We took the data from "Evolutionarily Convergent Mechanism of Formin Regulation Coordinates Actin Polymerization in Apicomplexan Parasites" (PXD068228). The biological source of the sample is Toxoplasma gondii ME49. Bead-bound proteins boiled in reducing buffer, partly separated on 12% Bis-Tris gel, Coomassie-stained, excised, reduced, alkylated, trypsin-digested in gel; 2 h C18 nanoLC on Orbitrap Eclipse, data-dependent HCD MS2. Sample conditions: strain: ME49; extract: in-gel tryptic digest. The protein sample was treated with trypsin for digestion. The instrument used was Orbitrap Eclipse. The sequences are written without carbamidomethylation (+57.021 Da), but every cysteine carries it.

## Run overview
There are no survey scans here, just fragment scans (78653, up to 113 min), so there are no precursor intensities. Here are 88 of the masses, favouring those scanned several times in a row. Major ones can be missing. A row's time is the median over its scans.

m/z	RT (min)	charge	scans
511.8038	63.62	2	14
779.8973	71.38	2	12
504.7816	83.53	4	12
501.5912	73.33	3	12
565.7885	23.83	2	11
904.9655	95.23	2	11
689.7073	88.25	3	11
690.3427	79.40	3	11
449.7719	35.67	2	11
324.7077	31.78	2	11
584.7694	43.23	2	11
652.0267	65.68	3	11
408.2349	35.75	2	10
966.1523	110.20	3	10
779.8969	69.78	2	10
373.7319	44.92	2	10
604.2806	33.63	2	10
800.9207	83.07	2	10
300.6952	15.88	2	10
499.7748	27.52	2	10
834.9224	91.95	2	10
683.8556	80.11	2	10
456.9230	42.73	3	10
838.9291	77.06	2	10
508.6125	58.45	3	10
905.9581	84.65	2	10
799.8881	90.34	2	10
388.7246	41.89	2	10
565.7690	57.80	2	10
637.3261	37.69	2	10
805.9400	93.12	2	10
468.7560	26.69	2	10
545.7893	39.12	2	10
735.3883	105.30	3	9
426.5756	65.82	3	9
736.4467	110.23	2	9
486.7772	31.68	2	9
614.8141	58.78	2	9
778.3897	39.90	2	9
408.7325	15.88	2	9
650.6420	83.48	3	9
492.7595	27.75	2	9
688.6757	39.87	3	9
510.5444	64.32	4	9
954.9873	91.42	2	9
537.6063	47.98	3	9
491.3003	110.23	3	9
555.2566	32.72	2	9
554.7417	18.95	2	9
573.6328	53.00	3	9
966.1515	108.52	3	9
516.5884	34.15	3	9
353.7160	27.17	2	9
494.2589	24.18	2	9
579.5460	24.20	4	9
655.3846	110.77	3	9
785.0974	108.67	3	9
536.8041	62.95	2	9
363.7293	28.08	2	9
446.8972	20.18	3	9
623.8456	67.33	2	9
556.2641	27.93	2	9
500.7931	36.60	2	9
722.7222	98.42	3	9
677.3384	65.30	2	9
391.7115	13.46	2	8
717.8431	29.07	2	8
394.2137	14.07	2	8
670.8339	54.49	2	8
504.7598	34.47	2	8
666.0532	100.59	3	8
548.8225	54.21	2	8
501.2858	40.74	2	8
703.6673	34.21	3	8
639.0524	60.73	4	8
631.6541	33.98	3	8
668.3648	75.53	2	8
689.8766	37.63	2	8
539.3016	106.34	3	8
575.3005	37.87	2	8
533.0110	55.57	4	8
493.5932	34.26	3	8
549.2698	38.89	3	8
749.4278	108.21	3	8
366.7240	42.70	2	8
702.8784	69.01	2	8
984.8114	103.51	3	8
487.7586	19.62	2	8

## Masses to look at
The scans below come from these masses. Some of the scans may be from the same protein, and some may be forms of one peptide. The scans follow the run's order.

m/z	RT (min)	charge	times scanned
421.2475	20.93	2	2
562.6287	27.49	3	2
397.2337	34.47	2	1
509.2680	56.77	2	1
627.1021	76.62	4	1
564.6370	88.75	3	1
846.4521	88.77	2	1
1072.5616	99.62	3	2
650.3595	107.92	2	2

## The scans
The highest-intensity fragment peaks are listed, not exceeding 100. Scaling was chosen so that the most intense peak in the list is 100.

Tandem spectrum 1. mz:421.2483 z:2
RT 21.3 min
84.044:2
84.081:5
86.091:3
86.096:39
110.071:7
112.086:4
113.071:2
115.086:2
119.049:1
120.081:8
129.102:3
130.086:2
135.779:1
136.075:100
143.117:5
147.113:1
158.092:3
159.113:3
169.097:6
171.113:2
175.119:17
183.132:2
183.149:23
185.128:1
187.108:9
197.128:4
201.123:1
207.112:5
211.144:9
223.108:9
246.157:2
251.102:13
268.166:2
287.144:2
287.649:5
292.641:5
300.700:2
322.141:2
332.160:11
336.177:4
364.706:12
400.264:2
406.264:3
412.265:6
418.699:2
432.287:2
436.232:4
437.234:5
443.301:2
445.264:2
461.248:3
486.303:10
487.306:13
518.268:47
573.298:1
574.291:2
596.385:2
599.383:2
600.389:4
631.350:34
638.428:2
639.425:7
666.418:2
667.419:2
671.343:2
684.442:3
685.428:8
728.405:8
Ion assignments: 86.096 (immonium L/I), 112.086 (immonium R-NH3), 158.092 (y1-NH3), 175.119 (y1), 183.149 (a2), 211.144 (b2), 246.157 (y2), 268.166 (int. PLG), 364.706 (y8(2+)), 461.248 (y5), 518.268 (y6), 631.350 (y7), 728.405 (y8)
Peptide: LPLGGGTAR, very high, 99%
Protein: Apicoplast Toc75 (A0A0N9E2H0)

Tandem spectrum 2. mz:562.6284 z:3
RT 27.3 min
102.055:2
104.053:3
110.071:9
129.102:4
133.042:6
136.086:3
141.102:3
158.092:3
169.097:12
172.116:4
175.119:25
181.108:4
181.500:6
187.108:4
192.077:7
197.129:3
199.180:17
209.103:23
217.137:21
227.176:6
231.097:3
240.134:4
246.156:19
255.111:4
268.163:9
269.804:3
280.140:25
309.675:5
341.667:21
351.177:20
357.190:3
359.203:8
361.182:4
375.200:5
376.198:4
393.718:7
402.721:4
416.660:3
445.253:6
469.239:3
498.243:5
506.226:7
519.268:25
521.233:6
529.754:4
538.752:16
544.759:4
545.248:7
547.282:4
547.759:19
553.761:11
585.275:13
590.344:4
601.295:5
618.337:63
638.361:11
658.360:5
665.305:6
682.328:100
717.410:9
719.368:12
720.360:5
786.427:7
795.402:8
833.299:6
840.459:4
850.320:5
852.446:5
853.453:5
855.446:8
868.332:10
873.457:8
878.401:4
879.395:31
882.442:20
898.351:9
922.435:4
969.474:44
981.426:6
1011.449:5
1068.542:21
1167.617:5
Ion assignments: 110.071 (immonium H), 141.102 (int. AP-CO), 158.092 (y1-NH3), 169.097 (int. AP), 175.119 (y1), 181.108 (a2), 187.108 (int. VS), 209.103 (b2), 240.134 (int. AAP), 268.163 (int. PAV), 280.140 (b3), 309.675 (b7(2+)), 341.667 (y6(2+)), 351.177 (b4), 359.203 (b8(2+)), 361.182 (y3), 393.718 (b9-H2O(2+)), 402.721 (b9(2+)), 498.243 (y4), 519.268 (b6), 585.275 (y5), 590.344 (a7), 618.337 (b7), 665.305 (y6-NH3), 682.328 (y6), 717.410 (b8), 786.427 (b9-H2O), 795.402 (y7), 873.457 (b10-H2O), 882.442 (y8), 969.474 (y9), 1068.542 (y10), 1167.617 (y11)
Peptide: AHAAPAVVSSLPSHADR, very high, 99%
Protein: Apicoplast Toc75 (A0A0N9E2H0)

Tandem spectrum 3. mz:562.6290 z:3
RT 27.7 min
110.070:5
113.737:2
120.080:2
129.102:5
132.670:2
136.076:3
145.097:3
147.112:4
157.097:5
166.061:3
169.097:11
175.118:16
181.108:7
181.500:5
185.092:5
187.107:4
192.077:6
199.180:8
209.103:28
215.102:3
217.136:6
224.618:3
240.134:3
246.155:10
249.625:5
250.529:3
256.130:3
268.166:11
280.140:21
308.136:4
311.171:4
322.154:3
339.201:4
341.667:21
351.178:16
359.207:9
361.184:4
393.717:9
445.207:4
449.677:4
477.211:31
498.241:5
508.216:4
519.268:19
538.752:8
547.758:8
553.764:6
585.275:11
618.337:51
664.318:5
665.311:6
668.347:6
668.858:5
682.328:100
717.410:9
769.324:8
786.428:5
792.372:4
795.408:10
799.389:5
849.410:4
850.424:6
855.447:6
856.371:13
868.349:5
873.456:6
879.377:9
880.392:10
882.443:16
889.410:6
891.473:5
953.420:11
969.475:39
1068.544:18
Same precursor as scan 2 and at about the same time. Shared peaks include that scan's y4, y5, y6, y6(2+), y7, y8, y9 and y10.
Ion assignments: 110.070 (immonium H), 157.097 (int. PS-CO), 169.097 (int. AP), 175.118 (y1), 181.108 (a2), 185.092 (int. PS), 187.107 (int. VS), 209.103 (b2), 224.618 (b5(2+)), 240.134 (int. AAP), 249.625 (y4(2+)), 268.166 (int. PAV), 280.140 (b3), 311.171 (int. AAPA), 339.201 (int. APAV), 341.667 (y6(2+)), 351.178 (b4), 359.207 (b8(2+)), 361.184 (y3), 393.717 (b9-H2O(2+)), 498.241 (y4), 508.216 (int. PSHAD), 519.268 (b6), 585.275 (y5), 618.337 (b7), 664.318 (y6-H2O), 668.347 (y13(2+)), 682.328 (y6), 717.410 (b8), 786.428 (b9-H2O), 795.408 (y7), 873.456 (b10-H2O), 882.443 (y8), 891.473 (b10), 969.475 (y9), 1068.544 (y10)
Peptide: AHAAPAVVSSLPSHADR, very high, 99%
Protein: Apicoplast Toc75 (A0A0N9E2H0)

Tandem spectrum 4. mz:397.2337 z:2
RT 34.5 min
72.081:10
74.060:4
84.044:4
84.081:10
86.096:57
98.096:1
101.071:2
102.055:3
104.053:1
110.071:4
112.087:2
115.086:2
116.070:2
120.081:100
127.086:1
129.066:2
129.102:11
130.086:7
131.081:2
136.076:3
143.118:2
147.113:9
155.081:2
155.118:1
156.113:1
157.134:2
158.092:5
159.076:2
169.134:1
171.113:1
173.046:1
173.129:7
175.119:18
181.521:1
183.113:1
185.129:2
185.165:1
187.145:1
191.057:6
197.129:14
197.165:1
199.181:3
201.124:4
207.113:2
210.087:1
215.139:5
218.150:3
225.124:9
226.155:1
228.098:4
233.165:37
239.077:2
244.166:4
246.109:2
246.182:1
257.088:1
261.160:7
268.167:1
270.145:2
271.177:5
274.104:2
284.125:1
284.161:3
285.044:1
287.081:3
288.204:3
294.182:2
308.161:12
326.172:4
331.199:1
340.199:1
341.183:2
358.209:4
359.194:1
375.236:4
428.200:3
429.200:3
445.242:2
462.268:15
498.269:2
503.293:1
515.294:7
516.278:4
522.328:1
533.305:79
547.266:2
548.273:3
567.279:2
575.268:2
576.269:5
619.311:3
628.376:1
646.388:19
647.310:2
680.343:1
Ion assignments: 86.096 (immonium L/I), 112.087 (immonium R-NH3), 120.081 (immonium F), 131.081 (int. AS-CO), 157.134 (int. LA-CO), 158.092 (y1-NH3), 159.076 (int. AS), 173.129 (int. SL-CO), 175.119 (y1), 183.113 (int. SL-H2O), 185.129 (int. LA), 201.124 (int. SL), 228.098 (int. ASS-H2O), 233.165 (a2), 246.109 (int. ASS), 261.160 (b2), 271.177 (y2-NH3), 288.204 (y2), 358.209 (y3-NH3), 359.194 (int. LASS), 375.236 (y3), 445.242 (y4-NH3), 462.268 (y4), 515.294 (y5-H2O), 516.278 (y5-NH3), 533.305 (y5), 628.376 (y6-H2O), 646.388 (y6)
Peptide: FLASSLR, very high, 98%
Protein: Apicoplast Toc75 (A0A0N9E2H0)

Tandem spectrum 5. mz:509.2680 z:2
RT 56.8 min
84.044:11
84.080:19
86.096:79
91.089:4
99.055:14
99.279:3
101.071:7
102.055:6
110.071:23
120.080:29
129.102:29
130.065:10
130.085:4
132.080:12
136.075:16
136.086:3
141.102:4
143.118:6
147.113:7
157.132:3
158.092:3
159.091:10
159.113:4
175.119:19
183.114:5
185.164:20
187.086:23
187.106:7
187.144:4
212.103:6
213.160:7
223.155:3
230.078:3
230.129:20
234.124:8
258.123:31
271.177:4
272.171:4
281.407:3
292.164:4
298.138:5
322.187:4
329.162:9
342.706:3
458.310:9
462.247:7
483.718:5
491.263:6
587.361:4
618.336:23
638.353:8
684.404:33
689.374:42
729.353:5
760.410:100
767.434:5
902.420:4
Ion assignments: 158.092 (y1-NH3), 159.091 (immonium W), 175.119 (y1), 230.129 (a2), 258.123 (b2), 329.162 (b3), 462.247 (y3), 618.336 (y5), 689.374 (y6), 760.410 (y7)
Peptide: AWAAGVWTR, very high, 99%
Protein: Apicoplast Toc75 (A0A0N9E2H0)

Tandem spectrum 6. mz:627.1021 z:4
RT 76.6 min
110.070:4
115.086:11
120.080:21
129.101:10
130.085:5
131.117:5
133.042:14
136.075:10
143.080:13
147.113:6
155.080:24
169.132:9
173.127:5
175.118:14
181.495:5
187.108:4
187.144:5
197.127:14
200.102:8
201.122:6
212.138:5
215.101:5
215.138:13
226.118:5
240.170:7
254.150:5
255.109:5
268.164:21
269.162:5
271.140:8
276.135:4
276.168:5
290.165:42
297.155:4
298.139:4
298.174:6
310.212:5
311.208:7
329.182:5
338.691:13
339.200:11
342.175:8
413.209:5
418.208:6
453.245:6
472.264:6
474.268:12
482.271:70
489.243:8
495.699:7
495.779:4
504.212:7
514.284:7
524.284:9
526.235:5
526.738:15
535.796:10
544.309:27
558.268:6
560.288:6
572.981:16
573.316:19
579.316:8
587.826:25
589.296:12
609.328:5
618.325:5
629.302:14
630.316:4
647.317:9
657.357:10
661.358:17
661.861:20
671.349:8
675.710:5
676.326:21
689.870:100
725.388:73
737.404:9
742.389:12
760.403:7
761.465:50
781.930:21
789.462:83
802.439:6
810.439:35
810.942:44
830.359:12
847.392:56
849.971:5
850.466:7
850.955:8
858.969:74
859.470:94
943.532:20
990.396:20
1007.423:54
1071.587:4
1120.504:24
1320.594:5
Ion assignments: 110.070 (immonium H), 120.080 (immonium F), 155.080 (int. PG), 175.118 (y1), 255.109 (b2-NH3), 268.164 (int. LPG), 276.135 (int. AGF), 290.165 (b5(2+)), 329.182 (int. VGTA), 338.691 (b6(2+)), 339.200 (int. PGLA), 472.264 (b9(2+)), 482.271 (b4), 495.779 (y9(2+)), 535.796 (y10-NH3(2+)), 544.309 (y10(2+)), 572.981 (y17(3+)), 573.316 (y17(3+)+i), 579.316 (b5), 587.826 (y11(2+)), 661.358 (y12(2+)), 661.861 (y12(2+)+i), 689.870 (y13(2+)), 725.388 (y14(2+)), 737.404 (y7), 761.465 (a7), 781.930 (y15(2+)), 789.462 (b7), 810.439 (y16(2+)), 810.942 (y16(2+)+i), 849.971 (y17-H2O(2+)), 850.466 (y17-H2O(2+)+i), 858.969 (y17(2+)), 859.470 (y17(2+)+i), 943.532 (b9), 1071.587 (b21-NH3(2+))
Peptide: DRPLPPLPGLAGFSPPRPHVGTAR, very high, 99%
Protein: Apicoplast Toc75 (A0A0N9E2H0)

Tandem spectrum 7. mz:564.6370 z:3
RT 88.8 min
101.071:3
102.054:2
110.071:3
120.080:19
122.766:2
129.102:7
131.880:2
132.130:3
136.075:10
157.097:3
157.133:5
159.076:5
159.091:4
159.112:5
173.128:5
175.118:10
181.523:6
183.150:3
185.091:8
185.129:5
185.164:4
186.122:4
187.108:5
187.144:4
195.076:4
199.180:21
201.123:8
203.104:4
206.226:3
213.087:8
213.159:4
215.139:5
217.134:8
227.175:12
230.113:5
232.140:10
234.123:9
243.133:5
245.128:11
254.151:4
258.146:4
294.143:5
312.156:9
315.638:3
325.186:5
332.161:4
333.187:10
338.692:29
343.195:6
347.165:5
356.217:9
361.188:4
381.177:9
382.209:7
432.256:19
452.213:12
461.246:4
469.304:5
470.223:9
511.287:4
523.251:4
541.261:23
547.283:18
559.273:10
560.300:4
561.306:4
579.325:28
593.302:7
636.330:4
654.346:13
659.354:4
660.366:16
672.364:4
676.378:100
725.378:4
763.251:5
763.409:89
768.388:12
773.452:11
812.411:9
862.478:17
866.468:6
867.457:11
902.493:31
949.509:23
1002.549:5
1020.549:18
Ion assignments: 102.054 (a1), 120.080 (immonium F), 157.097 (int. SP-CO), 157.133 (int. AL-CO), 159.076 (int. SA), 159.112 (int. VS-CO), 173.128 (int. TV-CO), 175.118 (y1), 185.091 (int. SP), 185.129 (int. AL), 187.108 (int. VS), 201.123 (int. TV), 203.104 (a2), 213.087 (b2-H2O), 217.134 (int. PF-CO), 230.113 (int. SAA), 245.128 (int. PF), 258.146 (int. VSA), 312.156 (b3-H2O), 332.161 (int. SPF), 333.187 (y3), 338.692 (y6(2+)), 343.195 (int. SAAL), 382.209 (y7(2+)), 432.256 (y4), 470.223 (b5-H2O), 541.261 (b6-H2O), 559.273 (b6), 579.325 (y5), 654.346 (b7-H2O), 659.354 (y6-NH3), 676.378 (y6), 725.378 (b8-H2O), 763.409 (y7), 812.411 (b9-H2O), 862.478 (y8), 949.509 (y9), 1020.549 (y10)
Peptide: ETVSAALASVSPFVASR, very high, 99%
Protein: Apicoplast Toc75 (A0A0N9E2H0)

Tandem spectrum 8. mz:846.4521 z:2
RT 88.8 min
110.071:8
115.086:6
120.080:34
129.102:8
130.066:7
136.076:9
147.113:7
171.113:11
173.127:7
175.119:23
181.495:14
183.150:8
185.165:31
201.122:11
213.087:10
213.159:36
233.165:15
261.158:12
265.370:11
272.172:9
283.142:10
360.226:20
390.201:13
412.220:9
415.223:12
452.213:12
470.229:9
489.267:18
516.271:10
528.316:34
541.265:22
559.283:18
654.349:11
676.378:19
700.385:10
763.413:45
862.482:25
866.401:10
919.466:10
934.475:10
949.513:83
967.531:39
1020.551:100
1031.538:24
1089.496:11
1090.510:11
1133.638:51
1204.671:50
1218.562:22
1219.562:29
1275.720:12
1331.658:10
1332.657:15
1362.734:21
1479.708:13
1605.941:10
The same neutral mass as scan 7, in a different charge state and at about the same time. The peaks in common include that scan's b6, y1, y6, y7, y8, y9 and y10.
Ion assignments: 120.080 (immonium F), 171.113 (int. VA), 173.127 (int. TV-CO), 175.119 (y1), 201.122 (int. TV), 213.087 (b2-H2O), 470.229 (b5-H2O), 541.265 (b6-H2O), 559.283 (b6), 654.349 (b7-H2O), 676.378 (y6), 763.413 (y7), 862.482 (y8), 949.513 (y9), 1020.551 (y10), 1133.638 (y11), 1204.671 (y12), 1275.720 (y13), 1362.734 (y14)
Peptide: ETVSAALASVSPFVASR, very high, 99%
Protein: Apicoplast Toc75 (A0A0N9E2H0)

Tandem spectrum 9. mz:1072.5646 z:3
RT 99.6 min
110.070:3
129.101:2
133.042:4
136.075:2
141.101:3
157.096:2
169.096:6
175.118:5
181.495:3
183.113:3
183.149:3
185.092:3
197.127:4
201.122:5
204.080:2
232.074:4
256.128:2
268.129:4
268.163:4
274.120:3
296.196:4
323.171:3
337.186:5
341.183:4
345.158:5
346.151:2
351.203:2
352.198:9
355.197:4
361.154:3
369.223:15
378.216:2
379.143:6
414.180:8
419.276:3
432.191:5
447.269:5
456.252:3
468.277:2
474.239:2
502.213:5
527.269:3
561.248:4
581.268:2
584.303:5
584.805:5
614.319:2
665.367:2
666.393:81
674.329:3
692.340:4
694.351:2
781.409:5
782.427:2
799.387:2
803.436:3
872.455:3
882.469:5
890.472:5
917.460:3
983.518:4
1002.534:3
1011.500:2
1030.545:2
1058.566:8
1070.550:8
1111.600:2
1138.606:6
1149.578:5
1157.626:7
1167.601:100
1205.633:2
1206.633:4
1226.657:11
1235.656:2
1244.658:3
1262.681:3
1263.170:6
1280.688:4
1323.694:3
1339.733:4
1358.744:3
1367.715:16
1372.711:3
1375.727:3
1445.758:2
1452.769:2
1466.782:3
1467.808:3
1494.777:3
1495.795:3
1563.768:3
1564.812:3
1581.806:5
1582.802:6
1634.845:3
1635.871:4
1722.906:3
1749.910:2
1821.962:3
Ion assignments: 110.070 (immonium H), 133.042 (immonium C(cam)), 141.101 (int. PA-CO), 157.096 (int. PS-CO), 169.096 (int. PA), 175.118 (y1), 183.113 (b2-H2O), 185.092 (int. PS), 197.127 (int. PV), 201.122 (b2), 204.080 (int. CA-CO), 232.074 (int. CA), 256.128 (int. ASP), 268.163 (int. PAV), 274.120 (int. LC), 296.196 (b3-H2O), 345.158 (int. LCA), 352.198 (y3-NH3), 355.197 (int. SPAV), 361.154 (int. SLC), 369.223 (y3), 379.143 (int. CAF), 432.191 (int. SLCA), 447.269 (int. PVIH), 456.252 (y4), 474.239 (b4), 502.213 (int. PSTTD), 527.269 (b5-H2O), 584.303 (y11(2+)), 584.805 (y11(2+)+i), 666.393 (y6), 674.329 (b6-H2O), 692.340 (b6), 781.409 (y7), 882.469 (y8), 983.518 (y9), 1030.545 (y21-H2O(2+)), 1070.550 (y10), 1138.606 (b10), 1149.578 (y11-H2O), 1167.601 (y11), 1205.633 (y24-NH3(2+)), 1235.656 (b11), 1262.681 (y25(2+)), 1280.688 (y12), 1367.715 (y13), 1466.782 (y14), 1494.777 (b14), 1563.768 (b15-H2O), 1581.806 (b15), 1582.802 (b15+i), 1634.845 (y16), 1749.910 (b17)
Peptide: LSLCAFPVIHPSTASPAVSLPSTTDPLSPPR, very high, 99%
Protein: Apicoplast Toc75 (A0A0N9E2H0)

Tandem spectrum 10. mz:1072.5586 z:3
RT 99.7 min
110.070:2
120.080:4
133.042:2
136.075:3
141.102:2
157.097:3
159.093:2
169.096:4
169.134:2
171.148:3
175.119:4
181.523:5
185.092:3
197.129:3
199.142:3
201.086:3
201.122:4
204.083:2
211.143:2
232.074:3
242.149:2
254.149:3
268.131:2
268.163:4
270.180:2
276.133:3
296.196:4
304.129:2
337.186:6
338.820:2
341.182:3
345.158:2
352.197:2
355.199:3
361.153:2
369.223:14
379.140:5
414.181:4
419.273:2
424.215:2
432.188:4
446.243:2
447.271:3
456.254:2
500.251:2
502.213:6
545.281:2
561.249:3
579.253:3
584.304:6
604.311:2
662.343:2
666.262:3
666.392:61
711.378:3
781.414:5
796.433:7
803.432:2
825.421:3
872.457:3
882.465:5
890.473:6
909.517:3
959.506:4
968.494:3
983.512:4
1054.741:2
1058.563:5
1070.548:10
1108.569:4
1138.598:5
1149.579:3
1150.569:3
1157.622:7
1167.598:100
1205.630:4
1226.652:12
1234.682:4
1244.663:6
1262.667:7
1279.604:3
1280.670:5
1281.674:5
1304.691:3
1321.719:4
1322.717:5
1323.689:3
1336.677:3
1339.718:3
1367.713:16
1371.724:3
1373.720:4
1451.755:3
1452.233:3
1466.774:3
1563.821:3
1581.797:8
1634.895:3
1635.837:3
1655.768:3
The same precursor as scan 9 and at about the same time. The peaks in common include scan 9's y9, y10, y11, y11(2+), y12, y13, y14 and y25(2+).
Ion assignments: 110.070 (immonium H), 120.080 (immonium F), 133.042 (immonium C(cam)), 141.102 (int. PA-CO), 157.097 (int. PS-CO), 169.096 (int. PA), 169.134 (int. PV-CO), 175.119 (y1), 185.092 (int. PS), 197.129 (int. PV), 201.122 (b2), 211.143 (int. LP), 232.074 (int. CA), 268.163 (int. PAV), 296.196 (b3-H2O), 345.158 (int. LCA), 352.197 (y3-NH3), 355.199 (int. SPAV), 361.153 (int. SLC), 369.223 (y3), 379.140 (int. CAF), 432.188 (int. SLCA), 447.271 (int. PVIH), 456.254 (y4), 502.213 (int. PSTTD), 545.281 (b5), 584.304 (y11(2+)), 666.392 (y6), 781.414 (y7), 882.465 (y8), 959.506 (b19-H2O(2+)), 968.494 (b19(2+)), 983.512 (y9), 1070.548 (y10), 1138.598 (b10), 1149.579 (y11-H2O), 1150.569 (y11-NH3), 1167.598 (y11), 1205.630 (y24-NH3(2+)), 1262.667 (y25(2+)), 1280.670 (y12), 1281.674 (y12+i), 1304.691 (b12-H2O), 1367.713 (y13), 1371.724 (y27(2+)), 1451.755 (y28(2+)), 1466.774 (y14), 1563.821 (b15-H2O), 1581.797 (b15), 1634.895 (y16)
Peptide: LSLCAFPVIHPSTASPAVSLPSTTDPLSPPR, high, 90%
Protein: Apicoplast Toc75 (A0A0N9E2H0)

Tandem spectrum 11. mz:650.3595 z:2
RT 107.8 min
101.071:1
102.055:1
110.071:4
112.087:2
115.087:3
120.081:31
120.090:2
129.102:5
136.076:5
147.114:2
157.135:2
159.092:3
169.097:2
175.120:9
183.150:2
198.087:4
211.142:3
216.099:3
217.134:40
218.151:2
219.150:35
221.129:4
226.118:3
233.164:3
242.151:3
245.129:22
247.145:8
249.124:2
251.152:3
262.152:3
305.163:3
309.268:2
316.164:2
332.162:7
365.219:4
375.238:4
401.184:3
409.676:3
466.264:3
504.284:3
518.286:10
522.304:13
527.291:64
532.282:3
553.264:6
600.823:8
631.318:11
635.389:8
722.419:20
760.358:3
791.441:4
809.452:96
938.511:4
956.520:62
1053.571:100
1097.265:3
Ion assignments: 112.087 (immonium R-NH3), 120.081 (immonium F), 175.120 (y1), 217.134 (int. FP-CO), 219.150 (a2), 245.129 (int. FP), 247.145 (b2), 262.152 (y2), 332.162 (int. PFS), 375.238 (y3), 518.286 (y9-H2O(2+)), 522.304 (y4), 527.291 (y9(2+)), 600.823 (y10(2+)), 635.389 (y5), 722.419 (y6), 791.441 (y7-H2O), 809.452 (y7), 938.511 (y8-H2O), 956.520 (y8), 1053.571 (y9)
Peptide: VFPFSSLFLSR, very high, 99%
Protein: Apicoplast Toc75 (A0A0N9E2H0)

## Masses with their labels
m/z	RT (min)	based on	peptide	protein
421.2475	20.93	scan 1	LPLGGGTAR	Apicoplast Toc75 (A0A0N9E2H0)
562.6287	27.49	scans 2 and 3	AHAAPAVVSSLPSHADR	Apicoplast Toc75 (A0A0N9E2H0)
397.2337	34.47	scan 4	FLASSLR	Apicoplast Toc75 (A0A0N9E2H0)
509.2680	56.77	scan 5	AWAAGVWTR	Apicoplast Toc75 (A0A0N9E2H0)
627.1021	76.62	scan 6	DRPLPPLPGLAGFSPPRPHVGTAR	Apicoplast Toc75 (A0A0N9E2H0)
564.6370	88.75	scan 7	ETVSAALASVSPFVASR	Apicoplast Toc75 (A0A0N9E2H0)
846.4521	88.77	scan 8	ETVSAALASVSPFVASR	Apicoplast Toc75 (A0A0N9E2H0)
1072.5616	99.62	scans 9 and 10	LSLCAFPVIHPSTASPAVSLPSTTDPLSPPR	Apicoplast Toc75 (A0A0N9E2H0)
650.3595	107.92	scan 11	VFPFSSLFLSR	Apicoplast Toc75 (A0A0N9E2H0)

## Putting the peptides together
- Scans 1, 2, 3, 4, 5, 6, 7, 8, 9, 10 and 11: 8 peptides of Apicoplast Toc75 (A0A0N9E2H0). These scans cover residues 827-850, 889-914, 959-969, 1103-1133, 1183-1199, 1202-1208 and 1259-1267 of its 1425 residues.